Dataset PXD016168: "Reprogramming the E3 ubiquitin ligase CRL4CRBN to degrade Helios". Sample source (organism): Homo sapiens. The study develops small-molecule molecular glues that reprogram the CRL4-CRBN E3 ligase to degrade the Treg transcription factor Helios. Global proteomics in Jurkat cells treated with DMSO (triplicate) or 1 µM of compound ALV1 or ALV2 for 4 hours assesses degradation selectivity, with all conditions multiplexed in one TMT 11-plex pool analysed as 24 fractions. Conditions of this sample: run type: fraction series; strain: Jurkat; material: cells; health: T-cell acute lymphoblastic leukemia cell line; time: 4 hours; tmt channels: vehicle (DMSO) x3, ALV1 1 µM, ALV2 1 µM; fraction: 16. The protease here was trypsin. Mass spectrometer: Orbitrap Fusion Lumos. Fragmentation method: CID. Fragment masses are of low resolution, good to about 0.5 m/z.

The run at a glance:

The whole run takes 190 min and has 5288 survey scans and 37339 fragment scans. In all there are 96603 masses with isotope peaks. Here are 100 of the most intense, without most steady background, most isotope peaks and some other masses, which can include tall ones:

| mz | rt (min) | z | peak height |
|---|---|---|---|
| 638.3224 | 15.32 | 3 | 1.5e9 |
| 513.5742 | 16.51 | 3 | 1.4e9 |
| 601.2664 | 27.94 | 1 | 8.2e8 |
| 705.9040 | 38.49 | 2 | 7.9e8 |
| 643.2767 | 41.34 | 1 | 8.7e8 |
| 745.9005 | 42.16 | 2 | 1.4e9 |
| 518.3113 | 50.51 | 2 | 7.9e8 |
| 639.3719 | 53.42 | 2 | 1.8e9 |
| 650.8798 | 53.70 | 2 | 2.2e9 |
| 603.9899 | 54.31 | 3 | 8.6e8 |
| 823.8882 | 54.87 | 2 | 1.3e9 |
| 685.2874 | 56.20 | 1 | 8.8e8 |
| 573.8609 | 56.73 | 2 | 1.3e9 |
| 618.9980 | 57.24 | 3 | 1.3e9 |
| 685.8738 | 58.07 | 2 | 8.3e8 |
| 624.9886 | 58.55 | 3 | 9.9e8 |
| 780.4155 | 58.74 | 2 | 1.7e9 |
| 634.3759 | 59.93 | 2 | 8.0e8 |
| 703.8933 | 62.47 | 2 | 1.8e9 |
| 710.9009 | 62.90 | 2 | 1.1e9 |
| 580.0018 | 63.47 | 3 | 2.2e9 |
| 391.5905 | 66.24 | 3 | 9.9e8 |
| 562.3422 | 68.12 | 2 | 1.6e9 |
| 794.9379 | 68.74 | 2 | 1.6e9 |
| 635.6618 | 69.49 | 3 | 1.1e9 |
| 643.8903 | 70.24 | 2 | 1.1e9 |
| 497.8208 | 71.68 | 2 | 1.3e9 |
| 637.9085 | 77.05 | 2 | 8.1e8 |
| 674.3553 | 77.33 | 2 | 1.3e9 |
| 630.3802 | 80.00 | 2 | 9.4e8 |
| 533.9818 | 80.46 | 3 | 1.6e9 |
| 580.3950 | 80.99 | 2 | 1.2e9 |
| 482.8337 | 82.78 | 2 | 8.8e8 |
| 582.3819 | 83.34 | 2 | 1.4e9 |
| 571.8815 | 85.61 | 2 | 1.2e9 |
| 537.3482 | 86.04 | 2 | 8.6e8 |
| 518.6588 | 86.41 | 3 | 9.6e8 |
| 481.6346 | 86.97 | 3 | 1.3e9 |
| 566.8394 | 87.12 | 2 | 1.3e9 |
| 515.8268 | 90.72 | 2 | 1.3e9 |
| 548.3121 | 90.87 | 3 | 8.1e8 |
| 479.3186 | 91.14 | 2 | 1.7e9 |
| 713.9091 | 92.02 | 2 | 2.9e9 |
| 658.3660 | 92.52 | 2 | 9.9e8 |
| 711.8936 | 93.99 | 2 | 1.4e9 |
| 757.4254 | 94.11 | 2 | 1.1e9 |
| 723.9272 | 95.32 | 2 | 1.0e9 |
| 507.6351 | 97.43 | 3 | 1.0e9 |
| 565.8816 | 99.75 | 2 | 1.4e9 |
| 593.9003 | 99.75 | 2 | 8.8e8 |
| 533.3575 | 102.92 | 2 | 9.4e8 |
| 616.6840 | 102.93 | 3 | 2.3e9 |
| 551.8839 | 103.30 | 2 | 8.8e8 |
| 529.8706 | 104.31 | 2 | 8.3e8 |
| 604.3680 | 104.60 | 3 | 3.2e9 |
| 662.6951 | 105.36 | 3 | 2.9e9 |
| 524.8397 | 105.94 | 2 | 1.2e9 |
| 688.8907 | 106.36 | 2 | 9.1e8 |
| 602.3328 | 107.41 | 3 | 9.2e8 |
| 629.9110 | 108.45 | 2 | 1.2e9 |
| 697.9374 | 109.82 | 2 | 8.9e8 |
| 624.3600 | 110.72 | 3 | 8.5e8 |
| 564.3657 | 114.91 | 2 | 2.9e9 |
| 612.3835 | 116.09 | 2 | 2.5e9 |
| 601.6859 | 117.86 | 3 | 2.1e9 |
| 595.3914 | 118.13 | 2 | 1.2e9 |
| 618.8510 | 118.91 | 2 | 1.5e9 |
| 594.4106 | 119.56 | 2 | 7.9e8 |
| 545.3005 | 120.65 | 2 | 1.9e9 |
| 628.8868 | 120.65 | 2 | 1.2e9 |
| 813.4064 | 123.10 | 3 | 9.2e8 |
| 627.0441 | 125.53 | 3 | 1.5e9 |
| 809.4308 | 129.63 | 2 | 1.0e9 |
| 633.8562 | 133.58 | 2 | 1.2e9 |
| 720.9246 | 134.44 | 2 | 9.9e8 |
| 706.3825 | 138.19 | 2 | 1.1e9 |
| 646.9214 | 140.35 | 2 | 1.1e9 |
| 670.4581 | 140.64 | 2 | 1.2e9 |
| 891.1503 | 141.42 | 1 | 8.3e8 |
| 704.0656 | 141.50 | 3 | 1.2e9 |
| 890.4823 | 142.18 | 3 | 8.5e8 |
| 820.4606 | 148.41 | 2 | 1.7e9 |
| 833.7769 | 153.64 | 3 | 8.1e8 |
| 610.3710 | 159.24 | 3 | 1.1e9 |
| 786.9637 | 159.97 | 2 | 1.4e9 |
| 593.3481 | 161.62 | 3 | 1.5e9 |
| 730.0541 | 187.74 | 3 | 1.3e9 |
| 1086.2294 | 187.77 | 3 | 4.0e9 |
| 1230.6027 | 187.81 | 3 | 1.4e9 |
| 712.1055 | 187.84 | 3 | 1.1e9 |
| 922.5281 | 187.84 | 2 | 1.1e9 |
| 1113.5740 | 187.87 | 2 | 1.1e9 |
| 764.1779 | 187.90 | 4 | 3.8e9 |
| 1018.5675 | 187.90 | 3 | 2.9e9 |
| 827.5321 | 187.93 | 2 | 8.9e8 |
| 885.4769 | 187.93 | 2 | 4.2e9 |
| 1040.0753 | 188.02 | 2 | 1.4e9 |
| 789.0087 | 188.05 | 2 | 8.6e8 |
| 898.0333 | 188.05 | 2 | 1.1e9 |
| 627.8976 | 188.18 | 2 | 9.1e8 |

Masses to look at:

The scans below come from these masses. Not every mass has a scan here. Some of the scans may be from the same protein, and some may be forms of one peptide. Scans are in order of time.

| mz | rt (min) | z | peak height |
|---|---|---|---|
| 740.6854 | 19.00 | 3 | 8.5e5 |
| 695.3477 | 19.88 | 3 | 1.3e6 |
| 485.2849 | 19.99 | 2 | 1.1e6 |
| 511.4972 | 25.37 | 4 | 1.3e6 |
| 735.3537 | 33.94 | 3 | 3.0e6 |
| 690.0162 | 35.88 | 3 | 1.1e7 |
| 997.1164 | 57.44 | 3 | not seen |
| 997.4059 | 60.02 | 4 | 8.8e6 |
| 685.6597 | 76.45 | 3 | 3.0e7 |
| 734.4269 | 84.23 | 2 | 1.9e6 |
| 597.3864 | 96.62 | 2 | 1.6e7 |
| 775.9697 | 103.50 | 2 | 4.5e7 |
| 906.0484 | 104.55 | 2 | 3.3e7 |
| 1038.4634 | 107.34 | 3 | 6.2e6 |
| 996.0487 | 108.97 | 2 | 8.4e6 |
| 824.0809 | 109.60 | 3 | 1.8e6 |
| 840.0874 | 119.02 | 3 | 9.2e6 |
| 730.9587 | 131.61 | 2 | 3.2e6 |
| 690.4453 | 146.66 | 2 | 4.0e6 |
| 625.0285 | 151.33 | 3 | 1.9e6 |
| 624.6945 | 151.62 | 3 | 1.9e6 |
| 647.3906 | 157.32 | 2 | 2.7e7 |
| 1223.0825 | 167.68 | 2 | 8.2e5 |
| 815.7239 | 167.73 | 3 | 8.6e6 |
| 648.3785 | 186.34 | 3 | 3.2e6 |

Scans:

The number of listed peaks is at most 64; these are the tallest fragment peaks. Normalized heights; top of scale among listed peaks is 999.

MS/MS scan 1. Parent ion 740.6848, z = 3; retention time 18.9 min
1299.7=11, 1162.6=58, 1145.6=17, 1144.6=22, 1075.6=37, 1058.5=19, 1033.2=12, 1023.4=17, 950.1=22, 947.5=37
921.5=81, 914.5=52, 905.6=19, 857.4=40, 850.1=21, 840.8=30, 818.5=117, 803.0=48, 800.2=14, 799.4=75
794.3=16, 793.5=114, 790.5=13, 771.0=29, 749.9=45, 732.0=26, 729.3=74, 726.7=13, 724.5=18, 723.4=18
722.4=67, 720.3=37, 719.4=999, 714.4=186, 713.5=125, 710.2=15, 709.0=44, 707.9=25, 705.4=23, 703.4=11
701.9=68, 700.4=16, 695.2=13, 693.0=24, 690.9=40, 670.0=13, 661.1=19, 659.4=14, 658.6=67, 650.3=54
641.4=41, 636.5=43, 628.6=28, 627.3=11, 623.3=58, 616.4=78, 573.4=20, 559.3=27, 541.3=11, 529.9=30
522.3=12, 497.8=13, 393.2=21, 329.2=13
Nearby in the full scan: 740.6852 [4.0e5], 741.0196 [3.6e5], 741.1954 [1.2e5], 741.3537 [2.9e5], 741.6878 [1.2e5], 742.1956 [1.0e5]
Explained peaks:
714.4,b11(2+)
818.5,b6
793.5,y7
921.5,y8
616.4,b4
799.4,b13(2+)
701.9,y12(2+)
722.4,y6
623.3,y5
1162.6,b9
650.3,b10(2+)
914.5,b15(2+)
803.0,y14(2+)
749.9,b12(2+)
641.4,b10-H2O(2+)
947.5,b7
1075.6,b8
693.0,y12-H2O(2+)
950.1,b16(2+)
1144.6,b9-H2O
393.2,y3
850.1,b14(2+)
723.4,y6 13C
794.3,y7 13C
Interpretation: [+229.1629]-SALDSDEQSHQAVTEAM[+15.9949]R (prob. 99%)
Source protein: Unconventional myosin-Ig (MYO1G, B0I1T2)

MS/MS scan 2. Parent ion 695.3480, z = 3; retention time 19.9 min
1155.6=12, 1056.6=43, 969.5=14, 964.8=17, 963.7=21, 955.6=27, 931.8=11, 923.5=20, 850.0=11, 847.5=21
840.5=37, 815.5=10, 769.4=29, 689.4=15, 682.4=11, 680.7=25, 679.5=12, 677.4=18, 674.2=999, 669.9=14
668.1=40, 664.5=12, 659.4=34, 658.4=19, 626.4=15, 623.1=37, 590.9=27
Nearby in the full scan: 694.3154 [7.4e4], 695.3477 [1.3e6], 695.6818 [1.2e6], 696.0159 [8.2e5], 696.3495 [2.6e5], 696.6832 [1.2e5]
Explained peaks:
1056.6,y9
623.1,b9(2+)
840.5,y7
769.4,y6
955.6,b15(2+)
847.5,b13(2+)
969.5,y8
1155.6,y10
Interpretation: [+229.1629]-RPPTM[+15.9949]TVSEASYQSER (prob. 90%)
Source protein: LIM domain only protein 7 (LMO7, Q8WWI1)

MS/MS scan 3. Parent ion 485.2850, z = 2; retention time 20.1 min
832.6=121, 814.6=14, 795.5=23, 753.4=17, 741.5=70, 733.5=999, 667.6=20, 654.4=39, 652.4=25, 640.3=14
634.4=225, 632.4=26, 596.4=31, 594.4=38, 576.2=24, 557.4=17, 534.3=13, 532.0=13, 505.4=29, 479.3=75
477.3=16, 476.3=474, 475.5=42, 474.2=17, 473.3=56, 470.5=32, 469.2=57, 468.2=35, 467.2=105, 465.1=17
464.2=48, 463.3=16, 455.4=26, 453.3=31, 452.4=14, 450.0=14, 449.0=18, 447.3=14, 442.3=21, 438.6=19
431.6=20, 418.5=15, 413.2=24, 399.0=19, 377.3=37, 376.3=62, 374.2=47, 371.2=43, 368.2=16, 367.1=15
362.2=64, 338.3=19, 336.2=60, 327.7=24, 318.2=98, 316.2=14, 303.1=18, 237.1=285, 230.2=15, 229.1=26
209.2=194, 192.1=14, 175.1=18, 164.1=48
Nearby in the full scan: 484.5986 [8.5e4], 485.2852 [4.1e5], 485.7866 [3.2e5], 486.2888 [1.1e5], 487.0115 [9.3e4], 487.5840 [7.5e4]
Explained peaks: no assignments
Interpretation: no confident match

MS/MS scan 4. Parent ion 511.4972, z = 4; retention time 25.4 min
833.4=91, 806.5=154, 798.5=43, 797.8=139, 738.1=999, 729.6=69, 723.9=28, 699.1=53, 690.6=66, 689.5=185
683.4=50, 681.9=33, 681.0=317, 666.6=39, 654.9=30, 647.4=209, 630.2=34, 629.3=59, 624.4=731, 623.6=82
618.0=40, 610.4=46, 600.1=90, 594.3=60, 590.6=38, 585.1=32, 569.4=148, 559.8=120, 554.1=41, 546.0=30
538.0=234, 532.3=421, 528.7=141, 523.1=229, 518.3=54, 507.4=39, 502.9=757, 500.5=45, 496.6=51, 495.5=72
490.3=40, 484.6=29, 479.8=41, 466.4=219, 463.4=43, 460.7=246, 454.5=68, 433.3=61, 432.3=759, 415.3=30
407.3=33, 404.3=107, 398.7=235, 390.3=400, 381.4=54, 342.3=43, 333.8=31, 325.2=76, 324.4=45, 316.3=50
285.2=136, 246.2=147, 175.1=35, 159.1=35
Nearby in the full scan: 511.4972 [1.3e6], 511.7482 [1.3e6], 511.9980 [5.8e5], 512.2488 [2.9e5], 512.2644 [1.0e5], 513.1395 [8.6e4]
Explained peaks:
738.1,b10(2+)
432.3,y3
624.4,b8(2+)
390.3,b1
681.0,b9(2+)
538.0,b11(3+)
466.4,y11(3+)
647.4,b3
806.5,b11(2+)
569.4,y4
246.2,y2
285.2,y4(2+)
559.8,b7(2+)
404.3,y9(3+)
833.4,b5
600.1,b12(3+)
433.3,y3 13C
629.3,b3-H2O
518.3,b2
699.1,y11(2+)
683.4,y5
463.4,y7(2+)
159.1,immonium W
175.1,y1
415.3,y3-NH3
Interpretation: [+229.1629]-C[+57.0215]QEADREELNHWAR (prob. 99%)
Source protein: Protein CBFA2T3 (CBFA2T3, O75081)

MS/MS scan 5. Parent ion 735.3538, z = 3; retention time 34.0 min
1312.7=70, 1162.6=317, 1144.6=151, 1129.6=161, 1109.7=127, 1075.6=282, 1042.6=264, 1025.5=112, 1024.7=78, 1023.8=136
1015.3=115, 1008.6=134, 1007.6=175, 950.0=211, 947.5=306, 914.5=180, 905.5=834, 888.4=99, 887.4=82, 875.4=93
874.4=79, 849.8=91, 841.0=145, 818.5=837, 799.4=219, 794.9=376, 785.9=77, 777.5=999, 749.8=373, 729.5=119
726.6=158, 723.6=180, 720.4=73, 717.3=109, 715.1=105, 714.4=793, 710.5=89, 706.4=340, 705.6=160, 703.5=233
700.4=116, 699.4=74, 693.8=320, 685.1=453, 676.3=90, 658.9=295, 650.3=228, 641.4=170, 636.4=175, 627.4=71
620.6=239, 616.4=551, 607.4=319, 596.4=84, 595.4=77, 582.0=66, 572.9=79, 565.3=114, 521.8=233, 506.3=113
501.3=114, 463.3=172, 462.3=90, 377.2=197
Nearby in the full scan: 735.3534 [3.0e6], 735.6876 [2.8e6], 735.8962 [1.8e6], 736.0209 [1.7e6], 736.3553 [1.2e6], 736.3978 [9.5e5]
Relative to scan 1, this peptide measures about 15.99 Da lighter. The peaks in common include scan 1's b9, b10(2+), b11(2+), b12(2+), b13(2+), b14(2+), b15(2+) and b16(2+). Shifted by that mass: that scan's y3 to 377.2, y5 to 607.4, y6 to 706.4, y7 to 777.5, y8 to 905.5.
Explained peaks:
777.5,y7
818.5,b6
905.5,y8
714.4,b11(2+)
616.4,b4
794.9,y14(2+)
749.8,b12(2+)
706.4,y6
693.8,y12(2+)
607.4,y5
1162.6,b9
947.5,b7
1075.6,b8
1042.6,y9
703.5,b5
521.8,y9(2+)
650.3,b10(2+)
799.4,b13(2+)
950.0,b16(2+)
377.2,y3
914.5,b15(2+)
641.4,b10-H2O(2+)
1129.6,y10
705.6,b11-H2O(2+)
1144.6,b9-H2O
841.0,b14-H2O(2+)
729.5,precursor-H2O(3+)
565.3,y10(2+)
501.3,b3
506.3,y4
1025.5,y9-NH3
849.8,b14(2+)
572.9,b9-H2O(2+)
785.9,y14-H2O(2+)
582.0,b9(2+)
Interpretation: [+229.1629]-SALDSDEQSHQAVTEAMR (prob. 99%)
Source protein: Unconventional myosin-Ig (MYO1G, B0I1T2)

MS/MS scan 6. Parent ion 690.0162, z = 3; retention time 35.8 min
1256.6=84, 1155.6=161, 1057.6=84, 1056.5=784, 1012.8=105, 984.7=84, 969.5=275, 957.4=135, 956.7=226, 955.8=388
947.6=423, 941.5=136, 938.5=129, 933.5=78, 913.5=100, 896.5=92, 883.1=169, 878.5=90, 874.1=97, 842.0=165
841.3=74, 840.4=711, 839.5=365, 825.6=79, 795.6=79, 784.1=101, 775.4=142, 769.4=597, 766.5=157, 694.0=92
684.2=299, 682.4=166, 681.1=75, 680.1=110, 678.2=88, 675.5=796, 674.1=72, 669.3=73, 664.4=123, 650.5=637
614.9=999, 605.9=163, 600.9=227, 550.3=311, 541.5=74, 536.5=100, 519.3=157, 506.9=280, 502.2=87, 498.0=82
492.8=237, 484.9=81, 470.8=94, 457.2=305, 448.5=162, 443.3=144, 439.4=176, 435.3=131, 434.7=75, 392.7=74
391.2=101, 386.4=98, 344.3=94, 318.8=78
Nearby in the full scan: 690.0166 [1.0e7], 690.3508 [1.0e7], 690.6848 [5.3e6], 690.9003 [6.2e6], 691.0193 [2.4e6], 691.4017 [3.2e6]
Relative to scan 2, this peptide measures about 16.00 Da lighter. Recurring here: that scan's y6, y7, y8, y9 and y10. Moved by the same mass, divided by the ion's charge: that scan's b9(2+) to 614.9, b13(2+) to 839.5, b15(2+) to 947.6.
Explained peaks:
614.9,b9(2+)
1056.5,y9
840.4,y7
650.5,b10(2+)
769.4,y6
947.6,b15(2+)
839.5,b13(2+)
550.3,b8(2+)
457.2,b6(2+)
684.2,precursor-H2O(3+)
506.9,b7(2+)
969.5,y8
883.1,b14(2+)
682.4,y5
842.0,y15(2+)
605.9,b9-H2O(2+)
1155.6,y10
519.3,y4
766.5,b12-H2O(2+)
775.4,b12(2+)
938.5,b15-H2O(2+)
664.4,y5-H2O or b4-NH3
1012.8,b7
391.2,y3
913.5,b6
386.4,b1
874.1,b14-H2O(2+)
694.0,b11(2+)
896.5,b6-NH3
984.7,a7
1057.6,y9 13C
1256.6,y11
795.6,b5-NH3
841.3,y7 13C
541.5,b8-H2O(2+)
Interpretation: [+229.1629]-RPPTMTVSEASYQSER (prob. 99%)
Source protein: LIM domain only protein 7 (LMO7, Q8WWI1)

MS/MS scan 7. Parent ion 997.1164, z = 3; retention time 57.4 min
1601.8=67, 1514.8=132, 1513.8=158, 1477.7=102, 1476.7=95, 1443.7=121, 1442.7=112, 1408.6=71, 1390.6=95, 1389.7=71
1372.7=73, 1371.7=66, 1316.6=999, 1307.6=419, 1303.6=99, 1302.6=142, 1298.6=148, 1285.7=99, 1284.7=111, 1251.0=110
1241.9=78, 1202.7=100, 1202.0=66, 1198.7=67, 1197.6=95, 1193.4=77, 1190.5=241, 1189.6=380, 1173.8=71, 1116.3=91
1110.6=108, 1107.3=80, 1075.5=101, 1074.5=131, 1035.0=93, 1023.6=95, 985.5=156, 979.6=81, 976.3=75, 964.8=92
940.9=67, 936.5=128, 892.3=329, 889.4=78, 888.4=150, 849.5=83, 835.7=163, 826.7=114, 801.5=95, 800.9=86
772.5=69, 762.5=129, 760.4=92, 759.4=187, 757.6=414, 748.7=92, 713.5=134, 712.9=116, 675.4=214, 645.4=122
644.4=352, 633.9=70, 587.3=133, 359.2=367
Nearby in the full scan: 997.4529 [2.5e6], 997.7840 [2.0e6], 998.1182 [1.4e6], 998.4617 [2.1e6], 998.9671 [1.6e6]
Explained peaks:
1316.6,b26(2+)
757.6,b15(2+)
1189.6,y11
359.2,y3
644.4,y6
892.3,b18-H2O(2+)
1190.5,y11 13C
675.4,b5
759.4,y7
1513.8,b15
888.4,y8
1302.6,y12
587.3,y5
1514.8,b15 13C
1074.5,y10
762.5,b6
936.5,b8
645.4,y6 13C
1443.7,b14 13C
712.9,b14-H2O(2+)
1442.7,b14
1284.7,b12
1251.0,b25(2+)
1110.6,b10
1477.7,y14 13C
1075.5,y10 13C
1285.7,b12 13C
1303.6,y12 13C
1197.6,b11
1023.6,b9
1476.7,y14
760.4,y7 13C
1116.3,b22(2+)
800.9,b16(2+) or y16-H2O(2+)
849.5,b7
889.4,y8 13C
1372.7,y13-NH3
1389.7,y13
1173.8,b23(2+)
1198.7,b11 13C
1601.8,y16-NH3
1202.0,b24(2+)
Interpretation: [+229.1629]-ASSSLSSSSSSSSAASSLDADEDGPMPSR (prob. 99%)
Source protein: BRD4-interacting chromatin-remodeling complex-associated protein (BICRA, Q9NZM4)

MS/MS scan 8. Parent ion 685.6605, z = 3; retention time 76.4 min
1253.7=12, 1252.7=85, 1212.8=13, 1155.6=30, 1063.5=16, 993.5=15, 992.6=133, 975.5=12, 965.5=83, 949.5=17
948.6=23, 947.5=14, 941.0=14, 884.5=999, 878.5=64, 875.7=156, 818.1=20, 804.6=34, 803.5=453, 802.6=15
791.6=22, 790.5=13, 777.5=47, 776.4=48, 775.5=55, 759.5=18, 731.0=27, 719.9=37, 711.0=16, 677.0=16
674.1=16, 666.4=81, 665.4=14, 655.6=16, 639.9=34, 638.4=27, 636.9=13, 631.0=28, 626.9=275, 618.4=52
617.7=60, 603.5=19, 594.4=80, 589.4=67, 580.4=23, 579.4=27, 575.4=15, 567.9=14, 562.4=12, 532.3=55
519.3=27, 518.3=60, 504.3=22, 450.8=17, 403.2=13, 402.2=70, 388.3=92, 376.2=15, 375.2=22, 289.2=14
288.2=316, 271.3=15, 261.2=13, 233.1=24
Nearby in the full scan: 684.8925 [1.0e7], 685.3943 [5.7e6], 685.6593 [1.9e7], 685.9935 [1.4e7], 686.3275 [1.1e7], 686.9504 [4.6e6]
Explained peaks:
884.5,b12(2+)
803.5,b4
288.2,y2
626.9,y10(2+)
875.7,b12-H2O(2+)
992.6,y8
1252.7,y10
666.4,b3
402.2,b4(2+)
589.4,b7(2+)
878.5,y7
532.3,b6(2+)
775.5,a4
719.9,b9(2+)
804.6,b4 13C
639.9,b8(2+)
1155.6,y9
631.0,b8-H2O(2+)
638.4,a3
504.3,y4
818.1,b11-H2O(2+)
993.5,y8 13C
1253.7,y10 13C
Interpretation: [+229.1629]-EC[+57.0215]FHPYNTC[+57.0215]ITDLR (prob. 99%)
Source protein: N-acylneuraminate-9-phosphatase (NANP, Q8TBE9)

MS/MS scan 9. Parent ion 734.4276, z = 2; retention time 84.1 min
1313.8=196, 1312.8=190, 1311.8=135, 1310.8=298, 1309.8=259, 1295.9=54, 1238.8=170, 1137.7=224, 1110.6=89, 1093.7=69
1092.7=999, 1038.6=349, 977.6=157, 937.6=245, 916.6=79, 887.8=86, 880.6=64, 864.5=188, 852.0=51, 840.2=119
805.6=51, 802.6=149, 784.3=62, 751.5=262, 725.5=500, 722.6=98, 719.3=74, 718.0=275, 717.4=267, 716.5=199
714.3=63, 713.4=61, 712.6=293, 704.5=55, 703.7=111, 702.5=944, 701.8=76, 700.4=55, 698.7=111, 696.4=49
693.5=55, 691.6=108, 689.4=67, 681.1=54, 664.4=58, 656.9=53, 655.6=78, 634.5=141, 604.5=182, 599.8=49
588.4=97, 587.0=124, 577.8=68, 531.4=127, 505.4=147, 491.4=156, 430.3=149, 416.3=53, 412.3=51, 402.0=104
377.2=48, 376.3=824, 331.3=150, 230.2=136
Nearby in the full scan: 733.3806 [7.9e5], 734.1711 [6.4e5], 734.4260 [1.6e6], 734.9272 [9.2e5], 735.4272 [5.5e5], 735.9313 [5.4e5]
Explained peaks:
1092.7,b8
376.3,y1
725.5,precursor-H2O(2+)
1038.6,y7
717.4,b5
751.5,y4
937.6,y6
1137.7,y8
864.5,b6
604.5,y3
977.6,b7
491.4,y2
331.3,b1
430.3,b2
531.4,b3
588.4,b4
1093.7,b8 13C
689.4,a5
880.6,y5
700.4,b5-NH3
412.3,b2-H2O
377.2,y1 13C
Interpretation: [+229.1629]-TVTGEFIDK[+229.1629] (prob. 99%)
Source protein: Immunoglobulin superfamily member 3 (IGSF3, O75054)

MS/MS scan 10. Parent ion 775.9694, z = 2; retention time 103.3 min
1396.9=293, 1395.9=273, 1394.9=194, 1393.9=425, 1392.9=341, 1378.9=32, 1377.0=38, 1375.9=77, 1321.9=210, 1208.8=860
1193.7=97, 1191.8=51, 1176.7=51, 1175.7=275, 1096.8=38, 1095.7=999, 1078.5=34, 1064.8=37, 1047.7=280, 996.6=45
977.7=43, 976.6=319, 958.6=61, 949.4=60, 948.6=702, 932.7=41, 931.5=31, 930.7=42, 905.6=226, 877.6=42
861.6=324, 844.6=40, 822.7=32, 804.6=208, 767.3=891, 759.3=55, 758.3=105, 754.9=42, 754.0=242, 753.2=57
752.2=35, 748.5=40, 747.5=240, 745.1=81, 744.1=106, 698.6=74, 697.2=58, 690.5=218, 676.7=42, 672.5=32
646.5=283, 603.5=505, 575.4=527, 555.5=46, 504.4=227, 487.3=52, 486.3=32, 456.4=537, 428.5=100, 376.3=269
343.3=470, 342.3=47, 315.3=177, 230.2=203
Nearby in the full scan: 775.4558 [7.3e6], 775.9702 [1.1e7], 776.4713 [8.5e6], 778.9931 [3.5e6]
Explained peaks:
1095.7,y8
767.3,precursor-H2O(2+)
1208.8,y9
948.6,y7
456.4,b2
575.4,y3
603.5,b3
343.3,b1
861.6,y6
976.6,b7
646.5,y4
1047.7,b8
1175.7,b9
376.3,y1
747.5,y5
504.4,y2
905.6,b6
690.5,b4
804.6,b5
315.3,a1
428.5,a2
958.6,b7-H2O
487.3,y2-NH3
1176.7,b9 13C
1191.8,y9-NH3
977.7,b7 13C
877.6,a6
930.7,y7-H2O
844.6,y6-NH3
748.5,y5 13C
1096.8,y8 13C
486.3,y2-H2O
672.5,b4-H2O
Interpretation: [+229.1629]-LLFSNTAAQK[+229.1629] (prob. 99%)
Source protein: Paired amphipathic helix protein Sin3a (SIN3A, Q96ST3)

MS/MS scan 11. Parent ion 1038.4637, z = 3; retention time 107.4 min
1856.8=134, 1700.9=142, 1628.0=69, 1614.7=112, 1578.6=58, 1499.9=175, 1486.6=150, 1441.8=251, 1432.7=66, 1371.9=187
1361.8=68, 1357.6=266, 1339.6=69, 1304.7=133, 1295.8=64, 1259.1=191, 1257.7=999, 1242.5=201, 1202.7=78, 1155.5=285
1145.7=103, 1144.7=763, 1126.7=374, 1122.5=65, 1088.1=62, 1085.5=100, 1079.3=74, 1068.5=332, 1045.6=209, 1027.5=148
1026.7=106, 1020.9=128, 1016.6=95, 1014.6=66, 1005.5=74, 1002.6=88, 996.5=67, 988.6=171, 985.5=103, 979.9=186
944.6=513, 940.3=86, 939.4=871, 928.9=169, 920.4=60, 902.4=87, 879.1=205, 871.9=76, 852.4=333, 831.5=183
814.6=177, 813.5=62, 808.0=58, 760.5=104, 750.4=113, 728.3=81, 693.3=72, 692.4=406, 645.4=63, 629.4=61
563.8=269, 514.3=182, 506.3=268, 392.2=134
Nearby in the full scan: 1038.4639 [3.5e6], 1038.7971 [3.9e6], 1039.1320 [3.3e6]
Explained peaks:
1257.7,b10
939.4,y7
1144.7,b9
944.6,b7
692.4,y5
1126.7,b9-H2O
852.4,y6
1068.5,y8
1155.5,y9
506.3,y4
1357.6,y11
1441.8,b23(2+)
1045.6,b8
879.1,b14(2+)
1242.5,y10
1371.9,b11
979.9,b16(2+)
831.5,b6
814.6,b13(2+)
1499.9,b12
928.9,y15(2+)
1486.6,y12
1027.5,b8-H2O
392.2,y3
1856.8,y15
1304.7,b21(2+)
750.4,b12(2+)
1614.7,y13
760.5,b5
985.5,y16(2+)
1145.7,b9 13C
1085.5,y18(2+)
940.3,y7 13C
1202.7,b20-H2O(2+)
871.9,y14(2+)
1079.3,b18-H2O(2+)
693.3,y5 13C
1339.6,y11-H2O
1628.0,b13
1361.8,b22(2+)
1014.6,b17-H2O(2+)
1432.7,b23-H2O(2+)
1122.5,b19-H2O(2+)
1295.8,b21-H2O(2+)
645.4,b4
813.5,b6-H2O
1088.1,b18(2+)
629.4,b10(2+)
808.0,y13(2+)
Interpretation: [+229.1629]-QASEDALTVINQQEDSSESC[+57.0215]WNC[+57.0215]GR (prob. 98%)
Source protein: Protein CBFA2T3 (CBFA2T3, O75081)

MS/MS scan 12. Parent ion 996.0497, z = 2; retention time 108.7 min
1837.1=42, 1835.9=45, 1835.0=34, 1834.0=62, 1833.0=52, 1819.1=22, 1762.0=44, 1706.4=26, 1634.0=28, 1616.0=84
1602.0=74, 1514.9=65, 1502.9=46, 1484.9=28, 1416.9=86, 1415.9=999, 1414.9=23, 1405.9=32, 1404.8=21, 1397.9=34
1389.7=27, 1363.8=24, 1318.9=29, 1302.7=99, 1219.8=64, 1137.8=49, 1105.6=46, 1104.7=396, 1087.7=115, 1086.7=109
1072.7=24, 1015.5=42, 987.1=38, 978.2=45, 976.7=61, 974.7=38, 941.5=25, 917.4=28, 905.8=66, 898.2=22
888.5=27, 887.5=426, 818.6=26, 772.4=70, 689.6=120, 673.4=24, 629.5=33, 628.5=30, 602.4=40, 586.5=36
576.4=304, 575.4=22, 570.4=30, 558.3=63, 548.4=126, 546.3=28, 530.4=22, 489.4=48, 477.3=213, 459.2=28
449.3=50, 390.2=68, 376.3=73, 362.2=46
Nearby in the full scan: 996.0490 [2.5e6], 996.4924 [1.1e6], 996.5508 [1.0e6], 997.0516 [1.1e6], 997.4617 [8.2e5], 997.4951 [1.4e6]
Explained peaks:
1415.9,y11
887.5,b6
1104.7,y8
576.4,b3
477.3,b2
548.4,a3
689.6,y4
1087.7,y8-NH3
1086.7,b8 or y8-H2O
1302.7,b10
1416.9,y11 13C
1616.0,b13
1602.0,y13
376.3,y1
772.4,b5
390.2,b1
905.8,y6
1514.9,y12
1219.8,y9
558.3,b3-H2O
976.7,y7
449.3,a2
489.4,y2
1105.6,y8 13C
362.2,a1
1502.9,b12
1015.5,b7
602.4,y3
987.1,precursor-H2O(2+)
1397.9,y11-H2O
1318.9,y10
1484.9,b12-H2O
459.2,b2-H2O
1389.7,b11
818.6,y5
673.4,b4
Interpretation: [+229.1629]-C[+57.0215]SVPVDQASESLLK[+229.1629] (prob. 99%)
Source protein: Guanine nucleotide-binding protein-like 3-like protein (GNL3L, Q9NVN8)

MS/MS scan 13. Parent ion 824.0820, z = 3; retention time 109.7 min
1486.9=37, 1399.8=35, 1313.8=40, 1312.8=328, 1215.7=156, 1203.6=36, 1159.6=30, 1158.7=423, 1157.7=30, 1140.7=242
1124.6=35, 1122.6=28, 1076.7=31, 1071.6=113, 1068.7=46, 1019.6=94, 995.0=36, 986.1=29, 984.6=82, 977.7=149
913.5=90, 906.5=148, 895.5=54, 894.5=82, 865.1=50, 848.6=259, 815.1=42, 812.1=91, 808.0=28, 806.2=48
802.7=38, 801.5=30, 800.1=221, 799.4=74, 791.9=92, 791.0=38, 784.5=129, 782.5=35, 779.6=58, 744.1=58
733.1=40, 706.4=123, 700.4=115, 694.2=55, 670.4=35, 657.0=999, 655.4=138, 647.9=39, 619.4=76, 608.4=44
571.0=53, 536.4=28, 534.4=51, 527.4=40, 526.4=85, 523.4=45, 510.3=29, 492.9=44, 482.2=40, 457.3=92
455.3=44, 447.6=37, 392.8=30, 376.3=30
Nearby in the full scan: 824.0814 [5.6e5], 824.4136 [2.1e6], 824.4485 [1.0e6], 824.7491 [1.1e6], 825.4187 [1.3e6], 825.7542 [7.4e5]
Explained peaks:
657.0,y11(2+)
1158.7,b10
1312.8,y11
1140.7,b10-H2O
1215.7,y10
906.5,y7
655.4,b5
784.5,b6
706.4,y5
700.4,y12(2+)
1071.6,b9
1019.6,y8
457.3,b7(2+)
913.5,b7
526.4,b4
984.6,b8
619.4,y4
779.6,y14(2+)
744.1,y13(2+)
571.0,b10-H2O(2+)
1068.7,b19(2+)
608.4,y10(2+)
455.3,b3
482.2,y3
1313.8,y11 13C
527.4,b4 13C
1486.9,y13
1399.8,y12
1159.6,b10 13C
801.5,y6-H2O
510.3,y8(2+)
986.1,b18-H2O(2+)
Interpretation: [+229.1629]-GPAAEEEASSPPVLSLSHFC[+57.0215]R (prob. 99%)
Source protein: Abnormal spindle-like microcephaly-associated protein (ASPM, Q8IZT6)

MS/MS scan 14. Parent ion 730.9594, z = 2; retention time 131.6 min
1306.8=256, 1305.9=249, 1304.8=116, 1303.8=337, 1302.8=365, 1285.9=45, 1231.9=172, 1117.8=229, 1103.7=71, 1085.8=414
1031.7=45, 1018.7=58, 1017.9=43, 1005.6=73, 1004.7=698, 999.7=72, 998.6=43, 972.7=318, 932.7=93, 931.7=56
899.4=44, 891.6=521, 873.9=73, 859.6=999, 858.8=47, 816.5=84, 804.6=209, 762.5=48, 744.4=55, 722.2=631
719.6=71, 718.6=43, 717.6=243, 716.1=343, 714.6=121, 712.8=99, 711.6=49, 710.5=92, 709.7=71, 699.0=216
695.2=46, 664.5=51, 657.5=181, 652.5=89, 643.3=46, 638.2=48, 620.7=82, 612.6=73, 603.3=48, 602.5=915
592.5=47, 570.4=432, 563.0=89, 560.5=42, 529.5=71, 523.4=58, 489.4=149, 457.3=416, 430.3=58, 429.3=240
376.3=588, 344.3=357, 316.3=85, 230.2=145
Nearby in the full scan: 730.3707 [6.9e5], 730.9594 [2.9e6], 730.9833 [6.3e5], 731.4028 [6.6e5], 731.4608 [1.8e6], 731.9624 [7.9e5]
Explained peaks:
859.6,b6
602.5,y3
1004.7,y7
722.2,precursor-H2O(2+)
376.3,y1
891.6,y6
570.4,b3
457.3,b2
1085.8,b8
344.3,b1
972.7,b7
717.6,y4
429.3,a2
1117.8,y8
804.6,y5
657.5,b4
489.4,y2
316.3,a1
1005.6,y7 13C
744.4,b5
718.6,y4 13C
Interpretation: [+229.1629]-NILSSDLIK[+229.1629] (prob. 99%)
Source protein: Mitogen-activated protein kinase-binding protein 1 (MAPKBP1, O60336)

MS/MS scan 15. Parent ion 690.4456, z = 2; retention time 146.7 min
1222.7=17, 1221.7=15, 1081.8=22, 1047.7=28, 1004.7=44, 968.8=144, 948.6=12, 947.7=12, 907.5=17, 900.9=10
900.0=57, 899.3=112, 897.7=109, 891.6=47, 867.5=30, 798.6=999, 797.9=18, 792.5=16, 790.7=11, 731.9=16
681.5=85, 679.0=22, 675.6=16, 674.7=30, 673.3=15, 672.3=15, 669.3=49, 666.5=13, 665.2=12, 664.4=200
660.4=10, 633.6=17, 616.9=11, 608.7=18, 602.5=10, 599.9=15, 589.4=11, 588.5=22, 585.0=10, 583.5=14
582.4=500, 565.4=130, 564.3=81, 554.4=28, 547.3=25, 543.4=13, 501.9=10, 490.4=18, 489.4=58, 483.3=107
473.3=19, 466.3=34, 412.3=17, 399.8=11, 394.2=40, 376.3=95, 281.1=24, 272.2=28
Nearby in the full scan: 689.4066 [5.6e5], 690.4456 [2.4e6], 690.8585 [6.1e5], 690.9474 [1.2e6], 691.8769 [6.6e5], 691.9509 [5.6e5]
Explained peaks:
798.6,y5
582.4,b6
968.8,y7
565.4,b6-NH3
897.7,y6
483.3,b5
376.3,y1
681.5,precursor-H2O(2+)
564.3,b6-H2O
489.4,y2
891.6,b9
1004.7,b10
394.2,b4-H2O
466.3,b5-NH3
554.4,a6
281.1,b3-H2O
588.5,y3
1081.8,y8
490.4,y2 13C
583.5,b6 13C
589.4,y3 13C
Interpretation: NPSIAVPIVLK[+229.1629] (prob. 99%)
Source protein: Paired amphipathic helix protein Sin3a (SIN3A, Q96ST3)

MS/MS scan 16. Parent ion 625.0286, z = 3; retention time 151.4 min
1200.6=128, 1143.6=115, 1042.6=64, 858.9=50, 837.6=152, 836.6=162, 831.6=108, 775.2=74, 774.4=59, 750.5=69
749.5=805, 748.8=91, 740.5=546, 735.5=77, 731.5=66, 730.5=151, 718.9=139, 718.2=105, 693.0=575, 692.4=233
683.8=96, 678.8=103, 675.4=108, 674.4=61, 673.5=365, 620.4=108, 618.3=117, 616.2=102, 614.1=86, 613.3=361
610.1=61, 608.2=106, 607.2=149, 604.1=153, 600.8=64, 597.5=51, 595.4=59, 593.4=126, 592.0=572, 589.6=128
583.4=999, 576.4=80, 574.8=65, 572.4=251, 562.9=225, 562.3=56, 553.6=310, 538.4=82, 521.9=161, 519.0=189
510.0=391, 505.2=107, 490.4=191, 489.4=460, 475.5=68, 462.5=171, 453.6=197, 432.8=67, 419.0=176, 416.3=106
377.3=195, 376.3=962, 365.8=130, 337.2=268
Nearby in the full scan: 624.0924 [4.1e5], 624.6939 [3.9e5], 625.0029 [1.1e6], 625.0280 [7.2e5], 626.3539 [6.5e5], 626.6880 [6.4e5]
Explained peaks:
376.3,y1
749.5,y4
489.4,y2
510.0,b7-H2O(2+) or y7-H2O(2+)
692.4,b10(2+)
453.6,b6-H2O(2+)
377.3,y1 13C
490.4,y2 13C
519.0,y7(2+) or b7(2+)
419.0,b5(2+) or y5(2+)
462.5,b6(2+)
836.6,y5 or b5
620.4,y3
750.5,y4 13C
475.5,y6(2+)
595.4,b3
562.3,b8(2+)
Interpretation: [+229.1629]-VHELQSLSEMLK[+229.1629] isolated at M+1 (prob. 99%)
Source protein: Mitogen-activated protein kinase-binding protein 1 (MAPKBP1, O60336)

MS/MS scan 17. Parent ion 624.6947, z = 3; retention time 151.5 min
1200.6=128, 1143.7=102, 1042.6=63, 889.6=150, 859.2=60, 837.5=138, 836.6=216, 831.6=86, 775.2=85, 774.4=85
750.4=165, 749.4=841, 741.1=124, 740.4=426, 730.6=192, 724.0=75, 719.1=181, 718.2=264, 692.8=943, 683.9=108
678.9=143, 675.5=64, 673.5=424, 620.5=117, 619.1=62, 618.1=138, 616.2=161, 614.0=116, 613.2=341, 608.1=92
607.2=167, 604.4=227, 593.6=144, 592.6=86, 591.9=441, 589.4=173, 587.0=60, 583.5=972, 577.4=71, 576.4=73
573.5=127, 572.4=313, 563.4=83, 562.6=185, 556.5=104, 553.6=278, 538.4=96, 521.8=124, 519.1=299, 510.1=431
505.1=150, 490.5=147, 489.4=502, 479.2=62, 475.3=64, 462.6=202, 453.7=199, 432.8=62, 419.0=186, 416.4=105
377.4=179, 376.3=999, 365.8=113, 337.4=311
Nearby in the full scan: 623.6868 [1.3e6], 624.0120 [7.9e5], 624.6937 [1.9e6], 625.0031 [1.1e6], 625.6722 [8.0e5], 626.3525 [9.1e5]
Explained peaks:
376.3,y1
692.8,b10(2+)
749.4,y4 or b11(2+)
489.4,y2
519.1,b7(2+) or y7(2+)
836.6,b5 or y5
462.6,b6(2+)
419.0,b5(2+) or y5(2+)
562.6,b8(2+)
377.4,y1 13C
490.5,y2 13C
620.5,y3
475.3,y6(2+)
Interpretation: [+229.1629]-VHELQSLSEMLK[+229.1629] (prob. 99%)
Source protein: Mitogen-activated protein kinase-binding protein 1 (MAPKBP1, O60336)

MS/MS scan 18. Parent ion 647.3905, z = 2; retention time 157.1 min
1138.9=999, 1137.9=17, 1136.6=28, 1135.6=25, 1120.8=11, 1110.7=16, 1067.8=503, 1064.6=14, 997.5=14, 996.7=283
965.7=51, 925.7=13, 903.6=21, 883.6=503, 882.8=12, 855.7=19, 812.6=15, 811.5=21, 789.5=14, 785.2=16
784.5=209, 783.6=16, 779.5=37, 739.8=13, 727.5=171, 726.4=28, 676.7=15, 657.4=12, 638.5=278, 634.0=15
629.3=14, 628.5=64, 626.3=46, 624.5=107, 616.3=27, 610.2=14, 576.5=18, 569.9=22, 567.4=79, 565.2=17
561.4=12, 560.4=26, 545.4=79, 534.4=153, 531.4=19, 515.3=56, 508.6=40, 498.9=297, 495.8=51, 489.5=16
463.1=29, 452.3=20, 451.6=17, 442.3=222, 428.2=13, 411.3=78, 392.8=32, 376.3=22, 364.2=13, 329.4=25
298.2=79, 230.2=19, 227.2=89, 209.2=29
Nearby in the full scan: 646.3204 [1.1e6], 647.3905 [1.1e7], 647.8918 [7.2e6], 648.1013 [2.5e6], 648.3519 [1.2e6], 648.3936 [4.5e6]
Explained peaks:
1138.9,b10
883.6,b7
1067.8,b9
996.7,b8
638.5,precursor-H2O(2+)
784.5,b6
727.5,b5
227.2,y2
567.4,y6
298.2,y3
411.3,y4
628.5,b4
515.3,b3
965.7,y10
779.5,y8
209.2,y2-H2O
329.4,b1
997.5,b8 13C
629.3,b4 13C
Interpretation: [+229.1629]-VGELVGVLAAH (prob. 99%)
Source protein: Unconventional myosin-Ig (MYO1G, B0I1T2)

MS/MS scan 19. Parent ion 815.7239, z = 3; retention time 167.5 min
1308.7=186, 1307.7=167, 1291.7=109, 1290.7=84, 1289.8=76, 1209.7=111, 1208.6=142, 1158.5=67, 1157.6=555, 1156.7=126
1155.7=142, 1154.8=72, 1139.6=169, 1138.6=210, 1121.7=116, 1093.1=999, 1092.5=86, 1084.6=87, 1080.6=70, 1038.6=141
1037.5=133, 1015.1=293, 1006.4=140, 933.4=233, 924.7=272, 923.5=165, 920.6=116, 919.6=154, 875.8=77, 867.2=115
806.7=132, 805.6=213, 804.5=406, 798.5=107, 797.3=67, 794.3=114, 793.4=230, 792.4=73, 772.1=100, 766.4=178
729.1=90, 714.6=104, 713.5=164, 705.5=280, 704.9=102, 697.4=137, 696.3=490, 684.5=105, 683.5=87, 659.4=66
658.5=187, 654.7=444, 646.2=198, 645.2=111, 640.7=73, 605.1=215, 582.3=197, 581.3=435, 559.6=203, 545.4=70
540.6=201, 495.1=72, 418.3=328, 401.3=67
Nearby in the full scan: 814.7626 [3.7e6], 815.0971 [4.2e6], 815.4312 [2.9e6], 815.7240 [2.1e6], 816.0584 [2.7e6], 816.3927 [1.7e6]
Explained peaks:
696.3,y5
654.7,b9(2+)
581.3,y4
418.3,y3
793.4,y6-NH3
1138.6,y9
582.3,y4 13C
658.5,b4
1139.6,y9 13C
1307.7,b9
923.5,y7
919.6,b6
1208.6,b8
697.4,y5 13C
1037.5,y8
920.6,b6 13C
794.3,y6-NH3 13C
1209.7,b8 13C
704.9,b10(2+)
1092.5,b16(2+)
875.8,b13(2+)
1289.8,b9-H2O
792.4,y6-H2O
545.4,b3
401.3,y3-NH3
659.4,b4 13C
Interpretation: [+229.1629]-SLDLFNC[+57.0215]EVTNLNDYREN (prob. 99%)
Source protein: Acidic leucine-rich nuclear phosphoprotein 32 family member A (ANP32A, P39687)

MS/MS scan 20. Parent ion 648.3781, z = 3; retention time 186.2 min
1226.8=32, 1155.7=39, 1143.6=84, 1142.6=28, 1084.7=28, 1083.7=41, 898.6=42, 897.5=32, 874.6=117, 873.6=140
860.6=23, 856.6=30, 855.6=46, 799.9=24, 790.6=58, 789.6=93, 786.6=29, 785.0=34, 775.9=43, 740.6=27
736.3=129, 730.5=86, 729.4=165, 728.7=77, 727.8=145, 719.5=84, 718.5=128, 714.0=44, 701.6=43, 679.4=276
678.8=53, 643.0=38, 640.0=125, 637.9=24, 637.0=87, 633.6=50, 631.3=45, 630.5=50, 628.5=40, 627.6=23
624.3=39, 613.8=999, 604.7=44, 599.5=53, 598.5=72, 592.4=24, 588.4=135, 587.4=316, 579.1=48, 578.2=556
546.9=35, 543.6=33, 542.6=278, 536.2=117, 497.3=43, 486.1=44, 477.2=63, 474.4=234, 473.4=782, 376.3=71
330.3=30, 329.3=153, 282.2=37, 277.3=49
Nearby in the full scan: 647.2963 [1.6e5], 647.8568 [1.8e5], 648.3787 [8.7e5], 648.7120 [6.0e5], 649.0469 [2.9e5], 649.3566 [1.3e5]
Explained peaks:
613.8,b11(2+)
473.4,y2
578.2,b10(2+)
587.4,y3
542.6,b9(2+)
474.4,y2 13C
729.4,b5
329.3,b1
873.6,b7
588.4,y3 13C
736.3,b13(2+)
718.5,y4
536.2,y8(2+)
789.6,y5
730.5,b5 13C
376.3,y1
790.6,y5 13C
630.5,b4
855.6,b7-H2O
1083.7,b9
856.6,b7-H2O 13C
786.6,b6
1084.7,b9 13C
860.6,y6
Interpretation: [+229.1629]-VPGFVGSPLAAMNPK[+229.1629] (prob. 99%)
Source protein: Protein PAT1 homolog 1 (PATL1, Q86TB9)

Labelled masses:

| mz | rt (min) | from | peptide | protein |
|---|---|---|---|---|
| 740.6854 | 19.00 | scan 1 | [+229.1629]-SALDSDEQSHQAVTEAM[+15.9949]R | MYO1G |
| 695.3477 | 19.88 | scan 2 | [+229.1629]-RPPTM[+15.9949]TVSEASYQSER | LMO7 |
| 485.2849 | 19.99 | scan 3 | unknown | - |
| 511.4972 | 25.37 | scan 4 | [+229.1629]-C[+57.0215]QEADREELNHWAR | CBFA2T3 |
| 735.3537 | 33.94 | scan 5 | [+229.1629]-SALDSDEQSHQAVTEAMR | MYO1G |
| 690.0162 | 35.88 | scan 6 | [+229.1629]-RPPTMTVSEASYQSER | LMO7 |
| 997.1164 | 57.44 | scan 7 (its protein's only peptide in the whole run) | [+229.1629]-ASSSLSSSSSSSSAASSLDADEDGPMPSR | BICRA (rests on one peptide) |
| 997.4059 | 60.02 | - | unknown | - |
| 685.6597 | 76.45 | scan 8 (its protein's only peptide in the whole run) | [+229.1629]-EC[+57.0215]FHPYNTC[+57.0215]ITDLR | NANP (rests on one peptide) |
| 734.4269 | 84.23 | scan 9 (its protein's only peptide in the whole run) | [+229.1629]-TVTGEFIDK[+229.1629] | IGSF3 (rests on one peptide) |
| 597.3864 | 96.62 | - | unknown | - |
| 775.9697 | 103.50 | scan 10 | [+229.1629]-LLFSNTAAQK[+229.1629] | SIN3A |
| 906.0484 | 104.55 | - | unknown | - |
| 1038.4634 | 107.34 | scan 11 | [+229.1629]-QASEDALTVINQQEDSSESC[+57.0215]WNC[+57.0215]GR | CBFA2T3 |
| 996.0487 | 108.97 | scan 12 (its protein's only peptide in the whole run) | [+229.1629]-C[+57.0215]SVPVDQASESLLK[+229.1629] | GNL3L (rests on one peptide) |
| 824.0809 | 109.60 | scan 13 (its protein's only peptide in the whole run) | [+229.1629]-GPAAEEEASSPPVLSLSHFC[+57.0215]R | ASPM (rests on one peptide) |
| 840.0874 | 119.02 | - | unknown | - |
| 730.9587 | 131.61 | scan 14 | [+229.1629]-NILSSDLIK[+229.1629] | MAPKBP1 |
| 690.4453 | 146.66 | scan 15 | NPSIAVPIVLK[+229.1629] | SIN3A |
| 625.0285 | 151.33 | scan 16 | [+229.1629]-VHELQSLSEMLK[+229.1629] isolated at M+1 | MAPKBP1 |
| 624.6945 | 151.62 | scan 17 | [+229.1629]-VHELQSLSEMLK[+229.1629] | MAPKBP1 |
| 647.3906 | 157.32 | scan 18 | [+229.1629]-VGELVGVLAAH | MYO1G |
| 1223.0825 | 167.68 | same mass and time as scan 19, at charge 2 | [+229.1629]-SLDLFNC[+57.0215]EVTNLNDYREN | ANP32A |
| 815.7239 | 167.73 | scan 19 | [+229.1629]-SLDLFNC[+57.0215]EVTNLNDYREN | ANP32A |
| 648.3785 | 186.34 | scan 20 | [+229.1629]-VPGFVGSPLAAMNPK[+229.1629] | PATL1 |

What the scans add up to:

- Scans 1, 5 and 18: 2 peptides of Unconventional myosin-Ig (MYO1G, B0I1T2). These scans cover residues 243-260 and 954-964 of its 1018 residues.
- Scans 4 and 11: 2 peptides of Protein CBFA2T3 (CBFA2T3, O75081). These scans cover residues 423-436 and 537-561 of its 653 residues.
- Scans 10 and 15: 2 peptides of Paired amphipathic helix protein Sin3a (SIN3A, Q96ST3). These scans cover residues 687-697 and 866-875 of its 1273 residues.
- Scans 14, 16 and 17: 2 peptides of Mitogen-activated protein kinase-binding protein 1 (MAPKBP1, O60336). These scans cover residues 441-449 and 505-516 of its 1514 residues.